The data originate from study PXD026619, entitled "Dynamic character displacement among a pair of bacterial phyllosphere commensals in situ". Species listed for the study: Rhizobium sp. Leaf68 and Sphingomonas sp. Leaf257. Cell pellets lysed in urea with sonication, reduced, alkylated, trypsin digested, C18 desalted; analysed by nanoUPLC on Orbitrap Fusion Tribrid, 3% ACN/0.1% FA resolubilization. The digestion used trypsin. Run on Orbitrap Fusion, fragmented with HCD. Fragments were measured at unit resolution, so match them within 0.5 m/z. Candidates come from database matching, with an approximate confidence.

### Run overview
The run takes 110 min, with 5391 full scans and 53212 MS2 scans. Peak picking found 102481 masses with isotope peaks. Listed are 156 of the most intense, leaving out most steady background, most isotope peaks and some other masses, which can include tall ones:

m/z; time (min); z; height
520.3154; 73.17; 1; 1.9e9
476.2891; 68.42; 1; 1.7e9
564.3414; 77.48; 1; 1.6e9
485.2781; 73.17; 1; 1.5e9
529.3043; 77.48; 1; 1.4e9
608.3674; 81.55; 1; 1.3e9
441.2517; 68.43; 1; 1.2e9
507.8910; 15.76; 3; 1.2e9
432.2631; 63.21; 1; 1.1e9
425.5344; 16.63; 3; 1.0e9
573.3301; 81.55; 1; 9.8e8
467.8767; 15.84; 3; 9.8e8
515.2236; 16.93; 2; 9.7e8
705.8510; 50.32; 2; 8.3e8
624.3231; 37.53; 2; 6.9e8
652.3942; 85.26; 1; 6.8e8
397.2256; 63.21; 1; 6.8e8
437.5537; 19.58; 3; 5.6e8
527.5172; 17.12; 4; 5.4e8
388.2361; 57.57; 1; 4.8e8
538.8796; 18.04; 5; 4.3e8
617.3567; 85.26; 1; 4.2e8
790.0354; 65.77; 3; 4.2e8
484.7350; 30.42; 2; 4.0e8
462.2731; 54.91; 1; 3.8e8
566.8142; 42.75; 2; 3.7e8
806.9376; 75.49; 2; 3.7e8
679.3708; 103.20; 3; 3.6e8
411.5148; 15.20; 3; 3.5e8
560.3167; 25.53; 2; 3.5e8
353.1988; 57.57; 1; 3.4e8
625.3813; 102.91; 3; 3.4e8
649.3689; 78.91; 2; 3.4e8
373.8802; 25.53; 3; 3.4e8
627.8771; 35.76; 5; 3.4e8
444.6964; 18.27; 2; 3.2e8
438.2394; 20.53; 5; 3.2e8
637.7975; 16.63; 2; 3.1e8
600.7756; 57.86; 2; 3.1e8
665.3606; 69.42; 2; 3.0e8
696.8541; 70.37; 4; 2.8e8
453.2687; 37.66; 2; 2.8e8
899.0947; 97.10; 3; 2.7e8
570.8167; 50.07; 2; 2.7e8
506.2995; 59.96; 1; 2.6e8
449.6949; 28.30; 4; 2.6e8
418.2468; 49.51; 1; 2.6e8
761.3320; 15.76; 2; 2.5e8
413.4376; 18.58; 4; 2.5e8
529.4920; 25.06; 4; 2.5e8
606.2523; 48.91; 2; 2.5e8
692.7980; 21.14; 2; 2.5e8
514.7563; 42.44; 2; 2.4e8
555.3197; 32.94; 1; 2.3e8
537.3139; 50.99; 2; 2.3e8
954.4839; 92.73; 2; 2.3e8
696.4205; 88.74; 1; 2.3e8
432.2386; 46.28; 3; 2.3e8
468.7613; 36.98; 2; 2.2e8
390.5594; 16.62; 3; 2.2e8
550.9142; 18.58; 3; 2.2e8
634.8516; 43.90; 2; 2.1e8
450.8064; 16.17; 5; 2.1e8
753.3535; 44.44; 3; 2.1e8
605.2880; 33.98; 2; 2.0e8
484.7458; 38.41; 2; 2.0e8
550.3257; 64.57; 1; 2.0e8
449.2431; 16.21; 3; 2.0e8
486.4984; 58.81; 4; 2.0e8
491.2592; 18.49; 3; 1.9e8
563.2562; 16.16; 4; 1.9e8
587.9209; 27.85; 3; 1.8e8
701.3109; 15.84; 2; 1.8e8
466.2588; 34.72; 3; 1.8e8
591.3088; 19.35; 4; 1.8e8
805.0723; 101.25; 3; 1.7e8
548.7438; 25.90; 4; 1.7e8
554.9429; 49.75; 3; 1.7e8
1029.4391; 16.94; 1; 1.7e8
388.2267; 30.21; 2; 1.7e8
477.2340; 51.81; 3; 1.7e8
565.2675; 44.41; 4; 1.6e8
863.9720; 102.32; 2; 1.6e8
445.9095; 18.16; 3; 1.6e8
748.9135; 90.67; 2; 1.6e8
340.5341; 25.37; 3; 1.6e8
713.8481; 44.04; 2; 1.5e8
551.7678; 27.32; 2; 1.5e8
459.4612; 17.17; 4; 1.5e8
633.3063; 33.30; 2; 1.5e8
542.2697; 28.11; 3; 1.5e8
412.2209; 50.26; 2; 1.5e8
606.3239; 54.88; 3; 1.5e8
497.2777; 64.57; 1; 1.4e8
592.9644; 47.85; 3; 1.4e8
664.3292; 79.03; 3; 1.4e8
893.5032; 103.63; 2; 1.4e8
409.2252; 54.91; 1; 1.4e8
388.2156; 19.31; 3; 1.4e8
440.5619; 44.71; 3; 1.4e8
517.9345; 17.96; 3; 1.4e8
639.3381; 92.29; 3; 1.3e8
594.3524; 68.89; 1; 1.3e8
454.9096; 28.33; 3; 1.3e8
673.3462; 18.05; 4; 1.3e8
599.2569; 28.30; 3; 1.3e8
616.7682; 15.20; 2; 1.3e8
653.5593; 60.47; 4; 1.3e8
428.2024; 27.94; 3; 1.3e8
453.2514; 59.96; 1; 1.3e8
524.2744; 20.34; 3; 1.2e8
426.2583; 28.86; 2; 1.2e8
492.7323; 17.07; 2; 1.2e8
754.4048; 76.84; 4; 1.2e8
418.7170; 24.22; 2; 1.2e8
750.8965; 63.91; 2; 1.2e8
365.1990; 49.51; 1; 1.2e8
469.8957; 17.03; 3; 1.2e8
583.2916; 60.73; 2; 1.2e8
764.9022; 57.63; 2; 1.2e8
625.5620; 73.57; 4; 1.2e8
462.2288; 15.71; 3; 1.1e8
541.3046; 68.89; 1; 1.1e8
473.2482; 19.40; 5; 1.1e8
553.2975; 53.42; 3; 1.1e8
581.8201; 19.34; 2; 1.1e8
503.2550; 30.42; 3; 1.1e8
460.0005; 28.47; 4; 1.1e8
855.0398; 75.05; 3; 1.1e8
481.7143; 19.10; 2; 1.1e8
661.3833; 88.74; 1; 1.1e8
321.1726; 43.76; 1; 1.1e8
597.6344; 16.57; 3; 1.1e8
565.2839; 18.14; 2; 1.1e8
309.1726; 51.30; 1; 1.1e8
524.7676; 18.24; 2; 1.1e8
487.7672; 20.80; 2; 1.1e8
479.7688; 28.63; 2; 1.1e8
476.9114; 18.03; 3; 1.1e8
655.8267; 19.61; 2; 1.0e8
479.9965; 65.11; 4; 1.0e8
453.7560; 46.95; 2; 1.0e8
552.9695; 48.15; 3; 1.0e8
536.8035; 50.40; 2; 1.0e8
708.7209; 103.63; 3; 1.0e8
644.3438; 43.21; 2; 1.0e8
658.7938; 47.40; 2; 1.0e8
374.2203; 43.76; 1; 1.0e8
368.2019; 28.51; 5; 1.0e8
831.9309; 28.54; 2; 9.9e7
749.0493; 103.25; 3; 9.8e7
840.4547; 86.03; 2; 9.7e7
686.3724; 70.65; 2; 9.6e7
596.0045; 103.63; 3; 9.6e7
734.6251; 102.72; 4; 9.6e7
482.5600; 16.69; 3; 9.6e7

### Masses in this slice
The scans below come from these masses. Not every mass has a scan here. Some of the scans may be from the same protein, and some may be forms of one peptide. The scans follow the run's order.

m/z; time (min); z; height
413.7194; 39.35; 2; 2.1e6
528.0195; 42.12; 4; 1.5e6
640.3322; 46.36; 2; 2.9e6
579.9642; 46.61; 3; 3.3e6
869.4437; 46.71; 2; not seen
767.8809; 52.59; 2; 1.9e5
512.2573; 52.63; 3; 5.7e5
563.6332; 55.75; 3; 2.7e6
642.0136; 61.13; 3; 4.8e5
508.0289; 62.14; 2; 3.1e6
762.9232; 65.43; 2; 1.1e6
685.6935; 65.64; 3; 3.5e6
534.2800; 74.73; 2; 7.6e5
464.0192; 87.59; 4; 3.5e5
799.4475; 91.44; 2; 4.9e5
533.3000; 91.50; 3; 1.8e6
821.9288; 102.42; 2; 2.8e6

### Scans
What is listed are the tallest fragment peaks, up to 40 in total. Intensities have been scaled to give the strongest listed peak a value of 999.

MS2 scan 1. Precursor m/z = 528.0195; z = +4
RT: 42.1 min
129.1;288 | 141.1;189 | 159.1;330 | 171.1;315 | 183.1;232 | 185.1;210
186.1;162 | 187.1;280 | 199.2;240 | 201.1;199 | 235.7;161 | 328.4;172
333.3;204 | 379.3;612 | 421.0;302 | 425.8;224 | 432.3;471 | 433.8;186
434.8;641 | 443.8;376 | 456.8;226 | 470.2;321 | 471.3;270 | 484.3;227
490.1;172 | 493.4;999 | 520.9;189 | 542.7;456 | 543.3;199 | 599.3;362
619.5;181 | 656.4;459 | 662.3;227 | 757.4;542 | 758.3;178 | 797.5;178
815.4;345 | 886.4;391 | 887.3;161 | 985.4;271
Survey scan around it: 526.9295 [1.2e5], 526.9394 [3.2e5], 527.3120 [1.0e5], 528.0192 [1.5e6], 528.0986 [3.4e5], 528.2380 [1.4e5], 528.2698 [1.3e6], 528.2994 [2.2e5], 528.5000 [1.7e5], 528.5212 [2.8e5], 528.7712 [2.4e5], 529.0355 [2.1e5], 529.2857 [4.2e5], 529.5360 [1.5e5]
What each peak is: a2+ 159.1, b2+ 187.1, y4++ 235.7, y3+ 333.3, y7++ 379.3, y12+++ 432.3, y8++ 443.8, b10++ 456.8, y4+ 470.2, y9++ 493.4, y10++ or y16+++ 542.7, y5+ 599.3, y6+ 656.4, y7+ 757.4, b9-H2O+ 797.5, b9+ 815.4, y8+ 886.4, y8+ 13C 887.3, y9+ 985.4
Potential peptides:
* GEGKLSADGPLVVETGEHTGR (0.99)
Source protein: a variant or close relative of Phosphoenolpyruvate carboxykinase (ATP) (pckA, A0ABU5LL47, Sphingomonas sanguinis)

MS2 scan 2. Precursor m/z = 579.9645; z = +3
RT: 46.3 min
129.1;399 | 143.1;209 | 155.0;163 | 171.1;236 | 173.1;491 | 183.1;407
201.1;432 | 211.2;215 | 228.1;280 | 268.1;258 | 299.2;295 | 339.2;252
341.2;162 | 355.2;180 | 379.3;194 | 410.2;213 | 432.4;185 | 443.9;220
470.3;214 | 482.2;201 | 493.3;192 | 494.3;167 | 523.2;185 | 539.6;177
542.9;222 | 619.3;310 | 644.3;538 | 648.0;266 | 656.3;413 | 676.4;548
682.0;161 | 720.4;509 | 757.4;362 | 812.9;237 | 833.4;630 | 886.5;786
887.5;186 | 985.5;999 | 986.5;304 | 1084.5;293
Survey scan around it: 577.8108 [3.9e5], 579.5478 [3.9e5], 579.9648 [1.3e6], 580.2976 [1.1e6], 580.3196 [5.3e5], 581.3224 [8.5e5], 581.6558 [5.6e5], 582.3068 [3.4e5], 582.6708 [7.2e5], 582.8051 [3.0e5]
Relative to scan 1, the neutral mass is about 371.18 Da lighter. Recurring here: scan 1's y6+, y7+, y7++, y8+, y8++, y9+, y9++ and y12+++.
What each peak is: a2+ 173.1, b2-H2O+ 183.1, b2+ 201.1, y7++ 379.3, y12+++ 432.4, y8++ 443.9, y4+ 470.3, b10-H2O++ 482.2, y9++ 493.3, b6-H2O+ 523.2, y10++ 542.9, y12++ 648.0, y6+ 656.3, y13++ 676.4, y7+ 757.4, y16++ 812.9, y8+ 886.5, y8+ 13C 887.5, y9+ 985.5, y9+ 13C 986.5, y10+ 1084.5
Potential peptides:
* LSADGPLVVETGEHTGR (0.99)
Source protein: a variant or close relative of Phosphoenolpyruvate carboxykinase (ATP) (pckA, A0ABU5LL47, Sphingomonas sanguinis)

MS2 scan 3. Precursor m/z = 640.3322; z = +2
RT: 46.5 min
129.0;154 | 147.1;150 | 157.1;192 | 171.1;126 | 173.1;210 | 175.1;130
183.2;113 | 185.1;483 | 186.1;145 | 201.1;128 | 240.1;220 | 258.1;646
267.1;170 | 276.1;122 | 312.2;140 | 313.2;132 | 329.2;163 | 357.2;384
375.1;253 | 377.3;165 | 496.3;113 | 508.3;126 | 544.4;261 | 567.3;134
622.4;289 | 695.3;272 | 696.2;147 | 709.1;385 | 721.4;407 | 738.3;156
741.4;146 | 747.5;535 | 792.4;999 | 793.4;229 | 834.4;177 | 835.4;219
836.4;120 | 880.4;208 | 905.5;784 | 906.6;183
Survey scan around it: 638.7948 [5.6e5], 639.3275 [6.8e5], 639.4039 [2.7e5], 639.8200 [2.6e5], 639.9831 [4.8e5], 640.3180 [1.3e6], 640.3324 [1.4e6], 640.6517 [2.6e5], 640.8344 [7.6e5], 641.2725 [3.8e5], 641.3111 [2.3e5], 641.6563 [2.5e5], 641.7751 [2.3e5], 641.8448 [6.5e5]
What each peak is: a2+ or y1+ 147.1, b2-H2O+ 157.1, b2+ 175.1, b3-H2O+ 258.1, b3+ or y2+ 276.1, b4-H2O+ 357.2, b4+ 375.1, y3+ 377.3, y4+ 508.3, y5+ 622.4, y6+ 721.4, y7+ 792.4, y7+ 13C 793.4, y8+ 905.5, y8+ 13C 906.6
Potential peptides:
* SSTVIAVNMTEK (0.99)
Source protein: Phosphoenolpyruvate carboxykinase (ATP) (pckA, A0ABU5LL47, Sphingomonas sanguinis)

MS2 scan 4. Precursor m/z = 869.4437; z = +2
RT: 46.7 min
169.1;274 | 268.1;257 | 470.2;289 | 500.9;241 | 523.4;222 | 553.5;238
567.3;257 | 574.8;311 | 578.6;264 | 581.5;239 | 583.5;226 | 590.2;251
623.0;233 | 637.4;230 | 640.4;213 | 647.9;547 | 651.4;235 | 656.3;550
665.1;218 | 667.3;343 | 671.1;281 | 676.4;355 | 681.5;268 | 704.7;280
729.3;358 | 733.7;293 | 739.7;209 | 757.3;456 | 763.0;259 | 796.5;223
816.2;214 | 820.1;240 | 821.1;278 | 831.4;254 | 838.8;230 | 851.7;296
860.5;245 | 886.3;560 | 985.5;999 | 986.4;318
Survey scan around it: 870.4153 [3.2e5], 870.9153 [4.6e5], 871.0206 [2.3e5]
The same neutral mass as scan 2, in a different charge state and at about the same time. The peaks in common include scan 2's y4+, y6+, y7+, y8+, y9+, y12++ and y13++.
What each peak is: y4+ 470.2, y12++ 647.9, y6+ 656.3, y13++ 676.4, y7+ 757.3, precursor-H2O++ 860.5, y8+ 886.3, y9+ 985.5, y9+ 13C 986.4
Potential peptides:
* LSADGPLVVETGEHTGR (0.99)
Source protein: a variant or close relative of Phosphoenolpyruvate carboxykinase (ATP) (pckA, A0ABU5LL47, Sphingomonas sanguinis)

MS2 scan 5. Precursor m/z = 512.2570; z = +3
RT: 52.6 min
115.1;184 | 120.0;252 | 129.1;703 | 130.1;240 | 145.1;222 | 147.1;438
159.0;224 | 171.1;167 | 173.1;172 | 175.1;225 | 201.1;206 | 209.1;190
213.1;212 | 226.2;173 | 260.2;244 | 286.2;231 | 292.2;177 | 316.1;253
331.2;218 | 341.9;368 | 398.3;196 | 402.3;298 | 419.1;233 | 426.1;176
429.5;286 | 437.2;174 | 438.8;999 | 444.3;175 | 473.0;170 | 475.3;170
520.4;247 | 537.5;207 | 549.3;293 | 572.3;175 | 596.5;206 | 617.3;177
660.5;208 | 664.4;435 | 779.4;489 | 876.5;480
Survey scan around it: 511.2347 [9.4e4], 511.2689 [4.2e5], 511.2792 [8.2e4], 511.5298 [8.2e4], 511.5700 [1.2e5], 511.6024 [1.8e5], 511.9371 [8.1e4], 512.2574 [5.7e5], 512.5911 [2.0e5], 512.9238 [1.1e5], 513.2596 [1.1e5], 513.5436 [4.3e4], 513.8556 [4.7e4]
What each peak is: F immonium 120.0, y1-H2O+ 129.1, y1+ 147.1, b3++ 173.1, y2+ 260.2, a3+ 316.1, y3+ 331.2, y4+ 402.3, y8++ 438.8, y5+ 549.3, b5+ 572.3, y11++ 596.5, y12++ 660.5, y6+ 664.4, y7+ 779.4, y8+ 876.5
Potential peptides:
* TNKPMSPDDFAALK (0.99)
Source protein: Phosphoenolpyruvate carboxykinase (ATP) (pckA, A0ABU5LL47, Sphingomonas sanguinis)

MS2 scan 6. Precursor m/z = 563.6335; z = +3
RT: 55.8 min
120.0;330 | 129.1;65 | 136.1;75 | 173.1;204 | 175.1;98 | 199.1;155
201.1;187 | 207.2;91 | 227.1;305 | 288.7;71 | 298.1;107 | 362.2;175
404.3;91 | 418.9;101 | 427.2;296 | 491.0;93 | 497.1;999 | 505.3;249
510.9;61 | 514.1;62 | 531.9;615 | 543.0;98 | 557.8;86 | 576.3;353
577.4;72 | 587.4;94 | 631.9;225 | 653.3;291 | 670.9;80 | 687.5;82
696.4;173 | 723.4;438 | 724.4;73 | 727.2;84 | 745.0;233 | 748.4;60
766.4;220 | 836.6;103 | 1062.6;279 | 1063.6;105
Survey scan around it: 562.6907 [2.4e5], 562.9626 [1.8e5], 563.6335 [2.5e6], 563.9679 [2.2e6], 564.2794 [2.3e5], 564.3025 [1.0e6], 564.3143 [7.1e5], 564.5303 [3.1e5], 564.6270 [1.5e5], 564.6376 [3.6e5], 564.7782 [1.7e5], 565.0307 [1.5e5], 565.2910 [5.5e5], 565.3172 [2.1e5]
What each peak is: F immonium 120.0, a2+ 173.1, y1+ 175.1, b2+ 201.1, y5++ 288.7, b3+ 298.1, y6++ 362.2, y3+ 404.3, y7++ 418.9, b4+ 427.2, y13+++ 497.1, y4+ 505.3, y9++ 531.9, y5+ 576.3, y5+ 13C 577.4, y10-H2O++ 587.4, y11++ 631.9, y12-H2O++ 687.5, y12++ 696.4, y6+ 723.4, y13++ 745.0, y7+ 836.6, y9+ 1062.6, y9+ 13C 1063.6
Potential peptides:
* LSPEAEPEIFATTKR (0.99)
Source protein: Phosphoenolpyruvate carboxykinase (ATP) (pckA, A0ABU5LL47, Sphingomonas sanguinis)

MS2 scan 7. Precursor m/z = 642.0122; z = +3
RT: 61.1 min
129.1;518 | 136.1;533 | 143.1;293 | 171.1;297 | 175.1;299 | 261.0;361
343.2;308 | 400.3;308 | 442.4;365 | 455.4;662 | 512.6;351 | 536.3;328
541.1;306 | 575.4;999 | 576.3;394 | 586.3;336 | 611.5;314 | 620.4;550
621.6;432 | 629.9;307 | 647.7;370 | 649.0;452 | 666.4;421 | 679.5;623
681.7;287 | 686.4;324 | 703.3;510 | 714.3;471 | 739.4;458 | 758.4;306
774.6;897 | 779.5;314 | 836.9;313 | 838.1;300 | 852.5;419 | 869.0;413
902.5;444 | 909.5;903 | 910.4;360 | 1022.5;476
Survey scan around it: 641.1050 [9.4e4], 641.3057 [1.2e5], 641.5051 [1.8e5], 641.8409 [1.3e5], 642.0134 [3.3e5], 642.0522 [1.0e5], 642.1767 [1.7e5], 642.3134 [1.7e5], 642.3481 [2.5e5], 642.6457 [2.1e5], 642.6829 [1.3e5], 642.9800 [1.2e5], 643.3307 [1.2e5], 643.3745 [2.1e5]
What each peak is: y1+ 175.1, b3+ 400.3, b8++ 455.4, y5+ 575.4, y5+ 13C 576.3, b11++ 611.5, y6+ 703.3, b6+ 739.4, b7+ 852.5, y8+ 902.5, b8+ 909.5, b8+ 13C 910.4, b9+ 1022.5
Potential peptides:
* NERIPEIGLQAQGIETR (0.99)
Source protein: Phosphoenolpyruvate carboxykinase (ATP) (pckA, A0ABU5LL47, Sphingomonas sanguinis)

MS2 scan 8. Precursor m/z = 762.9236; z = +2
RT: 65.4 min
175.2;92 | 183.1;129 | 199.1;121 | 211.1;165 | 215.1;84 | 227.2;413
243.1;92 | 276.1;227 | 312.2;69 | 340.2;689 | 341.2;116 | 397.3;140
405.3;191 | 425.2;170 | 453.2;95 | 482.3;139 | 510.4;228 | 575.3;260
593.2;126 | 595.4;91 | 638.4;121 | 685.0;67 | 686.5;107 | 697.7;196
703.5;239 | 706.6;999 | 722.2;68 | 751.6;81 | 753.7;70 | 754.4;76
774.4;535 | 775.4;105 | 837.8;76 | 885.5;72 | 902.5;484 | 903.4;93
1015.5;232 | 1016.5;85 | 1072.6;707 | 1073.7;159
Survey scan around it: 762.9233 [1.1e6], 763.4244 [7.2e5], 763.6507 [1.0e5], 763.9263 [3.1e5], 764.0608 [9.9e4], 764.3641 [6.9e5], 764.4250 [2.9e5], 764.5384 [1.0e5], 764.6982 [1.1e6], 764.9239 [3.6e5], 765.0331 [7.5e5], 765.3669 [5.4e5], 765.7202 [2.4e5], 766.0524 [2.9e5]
Relative to scan 7, this peptide measures about 399.18 Da lighter. Shared peaks include that scan's y1+, y5+, y6+ and y8+. Shifted by that mass: scan 7's b6+ to 340.2 (b3+ here), b7+ to 453.2 (b4+ here), b8+ to 510.4 (b5+ here).
What each peak is: y1+ 175.2, a2+ 183.1, b2+ 211.1, y2+ 276.1, a3+ 312.2, b3+ 340.2, y3+ 405.3, b4+ 453.2, a5+ 482.3, b5+ 510.4, y5+ 575.3, a6+ 595.4, y6+ 703.5, y13++ 706.6, b7+ 751.6, y7+ 774.4, y7+ 13C 775.4, y8-NH3+ 885.5, y8+ 902.5, y8+ 13C 903.4, y9+ 1015.5, y9+ 13C 1016.5, y10+ 1072.6, y10+ 13C 1073.7
Potential peptides:
* IPEIGLQAQGIETR (0.99)
Source protein: Phosphoenolpyruvate carboxykinase (ATP) (pckA, A0ABU5LL47, Sphingomonas sanguinis)

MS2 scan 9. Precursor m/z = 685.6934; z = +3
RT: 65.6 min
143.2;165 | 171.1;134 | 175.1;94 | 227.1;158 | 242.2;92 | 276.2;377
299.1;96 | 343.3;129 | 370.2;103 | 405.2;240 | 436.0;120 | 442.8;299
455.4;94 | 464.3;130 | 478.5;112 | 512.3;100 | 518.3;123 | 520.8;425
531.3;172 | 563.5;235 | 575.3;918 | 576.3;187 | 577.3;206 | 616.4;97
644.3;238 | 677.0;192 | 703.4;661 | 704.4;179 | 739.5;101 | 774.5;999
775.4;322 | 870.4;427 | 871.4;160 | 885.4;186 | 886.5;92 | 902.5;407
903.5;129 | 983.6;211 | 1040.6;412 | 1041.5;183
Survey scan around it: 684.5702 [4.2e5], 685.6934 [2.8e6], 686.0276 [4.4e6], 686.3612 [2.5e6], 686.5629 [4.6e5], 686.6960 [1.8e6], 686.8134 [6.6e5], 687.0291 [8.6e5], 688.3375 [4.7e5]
Against scan 7, the neutral mass is about 131.04 Da heavier. Recurring here: scan 7's y1+, y5+, y6+ and y8+. Moved by the same mass, divided by the ion's charge: scan 7's b3+ to 531.3 (b4+ here), b6+ to 870.4 (b7+ here), b7+ to 983.6 (b8+ here), b8+ to 1040.6 (b9+ here), b8++ to 520.8 (b9++ here).
What each peak is: y1+ 175.1, y2+ 276.2, y3+ 405.2, b7++ 436.0, b9-NH3++ or b9-H2O++ 512.3, y4+ 518.3, b9++ 520.8, b4+ 531.3, y5+ 575.3, y5+ 13C 576.3, b10++ 577.3, a5+ 616.4, b5+ 644.3, b12++ 677.0, y6+ 703.4, y6+ 13C 704.4, y7+ 774.5, y7+ 13C 775.4, b7+ 870.4, b7+ 13C 871.4, y8-NH3+ 885.4, y8-NH3+ 13C 886.5, y8+ 902.5, y8+ 13C 903.5, b8+ 983.6, b9+ 1040.6, b9+ 13C 1041.5
Potential peptides:
* MNERIPEIGLQAQGIETR (0.99)
Source protein: Phosphoenolpyruvate carboxykinase (ATP) (pckA, A0ABU5LL47, Sphingomonas sanguinis)

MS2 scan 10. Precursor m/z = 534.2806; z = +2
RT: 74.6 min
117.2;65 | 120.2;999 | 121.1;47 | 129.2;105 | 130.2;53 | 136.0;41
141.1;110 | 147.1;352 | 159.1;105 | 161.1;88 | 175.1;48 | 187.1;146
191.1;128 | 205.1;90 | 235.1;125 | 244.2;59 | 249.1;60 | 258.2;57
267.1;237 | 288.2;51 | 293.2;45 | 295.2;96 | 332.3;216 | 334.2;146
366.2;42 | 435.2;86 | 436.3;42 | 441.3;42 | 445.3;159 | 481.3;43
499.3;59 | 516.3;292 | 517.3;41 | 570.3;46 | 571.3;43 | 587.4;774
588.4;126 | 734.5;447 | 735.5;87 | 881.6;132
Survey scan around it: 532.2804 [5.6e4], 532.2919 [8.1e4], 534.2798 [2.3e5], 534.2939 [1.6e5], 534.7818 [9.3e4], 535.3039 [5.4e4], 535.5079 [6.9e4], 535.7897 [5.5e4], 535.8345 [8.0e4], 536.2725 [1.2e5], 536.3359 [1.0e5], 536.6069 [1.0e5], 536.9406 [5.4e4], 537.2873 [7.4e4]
What each peak is: F immonium 120.2, y1-H2O+ 129.2, y1+ 147.1, a2+ 159.1, b2+ 187.1, y2-NH3+ 258.2, y3+ 332.3, b3+ 334.2, y8++ 441.3, y4+ 445.3, b4+ 481.3, y5+ 516.3, y5+ 13C 517.3, y6-NH3+ 570.3, y6+ 587.4, y6+ 13C 588.4, y7+ 734.5, y7+ 13C 735.5, y8+ 881.6
Potential peptides:
* ADFFAALGQK (0.99)
Source protein: Phosphoenolpyruvate carboxykinase (ATP) (pckA, A0ABU5LL47, Sphingomonas sanguinis)

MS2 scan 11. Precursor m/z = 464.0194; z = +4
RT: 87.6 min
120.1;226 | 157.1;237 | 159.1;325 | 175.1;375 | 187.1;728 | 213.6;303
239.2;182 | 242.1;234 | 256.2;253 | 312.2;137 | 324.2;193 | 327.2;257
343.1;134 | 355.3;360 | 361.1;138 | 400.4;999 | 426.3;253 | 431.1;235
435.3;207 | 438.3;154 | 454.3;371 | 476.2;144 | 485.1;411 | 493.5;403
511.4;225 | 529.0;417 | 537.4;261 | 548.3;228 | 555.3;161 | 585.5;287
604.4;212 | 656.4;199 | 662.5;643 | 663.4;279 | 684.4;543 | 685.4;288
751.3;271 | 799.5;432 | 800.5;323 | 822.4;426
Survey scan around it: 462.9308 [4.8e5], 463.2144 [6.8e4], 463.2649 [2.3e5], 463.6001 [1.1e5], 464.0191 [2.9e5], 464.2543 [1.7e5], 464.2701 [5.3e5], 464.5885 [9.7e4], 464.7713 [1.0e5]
What each peak is: F immonium 120.1, y1-H2O+ 157.1, W immonium 159.1, y1+ 175.1, b2-NH3+ 239.2, b2+ 256.2, a3+ 327.2, b6++ 343.1, b3+ 355.3, y6++ 400.4, y3+ 435.3, b4+ 454.3, y7++ 493.5, y8++ 529.0, b5-H2O+ 537.4, y4+ 548.3, b5+ 555.3, y9++ 585.5, a6+ 656.4, y5+ 662.5, y5+ 13C 663.4, b6+ 684.4, b6+ 13C 685.4, y6+ 799.5
Potential peptides:
* VRVVTELAWHNLFIR (0.99)
Source protein: Phosphoenolpyruvate carboxykinase (ATP) (pckA, A0ABU5LL47, Sphingomonas sanguinis)

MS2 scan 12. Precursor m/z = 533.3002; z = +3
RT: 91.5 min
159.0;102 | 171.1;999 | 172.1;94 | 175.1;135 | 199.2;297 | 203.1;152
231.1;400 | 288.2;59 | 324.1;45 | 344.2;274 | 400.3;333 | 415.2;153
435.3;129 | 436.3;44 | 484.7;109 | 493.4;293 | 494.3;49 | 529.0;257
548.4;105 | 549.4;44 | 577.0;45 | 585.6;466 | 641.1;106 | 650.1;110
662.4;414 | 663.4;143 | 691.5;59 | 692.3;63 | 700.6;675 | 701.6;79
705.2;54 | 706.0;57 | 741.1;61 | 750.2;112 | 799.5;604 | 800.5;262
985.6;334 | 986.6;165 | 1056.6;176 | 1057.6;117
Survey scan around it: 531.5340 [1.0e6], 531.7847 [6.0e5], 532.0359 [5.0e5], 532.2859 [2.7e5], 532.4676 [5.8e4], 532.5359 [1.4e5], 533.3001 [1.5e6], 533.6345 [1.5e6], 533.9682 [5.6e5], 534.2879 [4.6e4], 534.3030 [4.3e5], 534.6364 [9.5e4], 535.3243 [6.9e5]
Against scan 11, the neutral mass is about 255.17 Da lighter. Recurring here: that scan's y1+, y3+, y4+, y5+, y7++, y8++ and y9++. Shifted by that mass: scan 11's b4+ to 199.2 (b2+ here).
What each peak is: W immonium 159.0, a2+ 171.1, y1+ 175.1, b2+ 199.2, y2+ 288.2, y6++ or b7++ 400.3, y3+ 435.3, y3+ 13C 436.3, y7++ 493.4, y8++ 529.0, y4+ 548.4, y4+ 13C 549.4, y9++ 585.6, y10-H2O++ 641.1, y10++ 650.1, y5+ 662.4, y5+ 13C 663.4, y11-H2O++ 691.5, y11++ 700.6, y12-H2O++ 741.1, y12++ 750.2, y6+ or b7+ 799.5, y7+ 985.6, y7+ 13C 986.6, y8+ 1056.6, y8+ 13C 1057.6
Potential peptides:
* VVTELAWHNLFIR (0.99)
Source protein: Phosphoenolpyruvate carboxykinase (ATP) (pckA, A0ABU5LL47, Sphingomonas sanguinis)

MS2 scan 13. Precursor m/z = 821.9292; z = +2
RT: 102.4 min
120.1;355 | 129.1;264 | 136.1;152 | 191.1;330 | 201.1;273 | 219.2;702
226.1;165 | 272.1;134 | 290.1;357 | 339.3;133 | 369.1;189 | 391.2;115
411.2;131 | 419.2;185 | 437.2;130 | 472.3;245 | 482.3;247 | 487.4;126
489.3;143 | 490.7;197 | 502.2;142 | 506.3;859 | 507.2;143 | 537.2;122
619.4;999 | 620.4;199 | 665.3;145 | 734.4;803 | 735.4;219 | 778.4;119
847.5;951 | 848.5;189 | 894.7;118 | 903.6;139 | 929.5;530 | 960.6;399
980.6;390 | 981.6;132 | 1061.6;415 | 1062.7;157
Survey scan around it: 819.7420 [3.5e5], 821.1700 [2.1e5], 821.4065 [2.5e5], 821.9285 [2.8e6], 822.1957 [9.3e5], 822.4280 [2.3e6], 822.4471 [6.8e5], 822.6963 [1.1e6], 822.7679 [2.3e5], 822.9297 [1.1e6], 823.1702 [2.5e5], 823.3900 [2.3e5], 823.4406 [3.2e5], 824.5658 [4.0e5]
What each peak is: Y immonium 136.1, a2+ 191.1, b2-H2O+ 201.1, b2+ 219.2, b3-H2O+ 272.1, b3+ 290.1, a4+ or y3-H2O+ 391.2, b4+ 419.2, y4-NH3+ 489.3, y4+ 506.3, y4+ 13C 507.2, y5+ 619.4, y5+ 13C 620.4, b6-H2O+ 665.3, y6+ 734.4, y6+ 13C 735.4, b7-H2O+ 778.4, y7+ 847.5, y7+ 13C 848.5, y8+ 960.6, y9+ 1061.6, y9+ 13C 1062.7
Potential peptides:
* FAAEYTIIDLPSFR (0.99)
Source protein: Phosphoenolpyruvate carboxykinase (ATP) (pckA, A0ABU5LL47, Sphingomonas sanguinis)

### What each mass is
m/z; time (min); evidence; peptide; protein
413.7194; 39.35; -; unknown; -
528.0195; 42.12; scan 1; GEGKLSADGPLVVETGEHTGR; a variant or close relative of pckA
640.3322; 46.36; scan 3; SSTVIAVNMTEK; pckA
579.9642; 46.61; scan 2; LSADGPLVVETGEHTGR; a variant or close relative of pckA
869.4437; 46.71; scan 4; LSADGPLVVETGEHTGR; a variant or close relative of pckA
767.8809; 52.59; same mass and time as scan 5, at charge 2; TNKPMSPDDFAALK; pckA
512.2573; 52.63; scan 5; TNKPMSPDDFAALK; pckA
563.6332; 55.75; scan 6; LSPEAEPEIFATTKR; pckA
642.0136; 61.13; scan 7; NERIPEIGLQAQGIETR; pckA
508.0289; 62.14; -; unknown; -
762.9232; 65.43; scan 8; IPEIGLQAQGIETR; pckA
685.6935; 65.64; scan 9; MNERIPEIGLQAQGIETR; pckA
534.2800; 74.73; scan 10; ADFFAALGQK; pckA
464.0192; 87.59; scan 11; VRVVTELAWHNLFIR; pckA
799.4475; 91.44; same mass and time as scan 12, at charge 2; VVTELAWHNLFIR; pckA
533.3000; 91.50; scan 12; VVTELAWHNLFIR; pckA
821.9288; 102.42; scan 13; FAAEYTIIDLPSFR; pckA

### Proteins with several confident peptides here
- Scans 1, 2, 3, 4, 5, 6, 7, 8, 9, 10, 11, 12 and 13: 12 peptides of Phosphoenolpyruvate carboxykinase (ATP) (pckA, A0ABU5LL47, Sphingomonas sanguinis) or of its close relatives.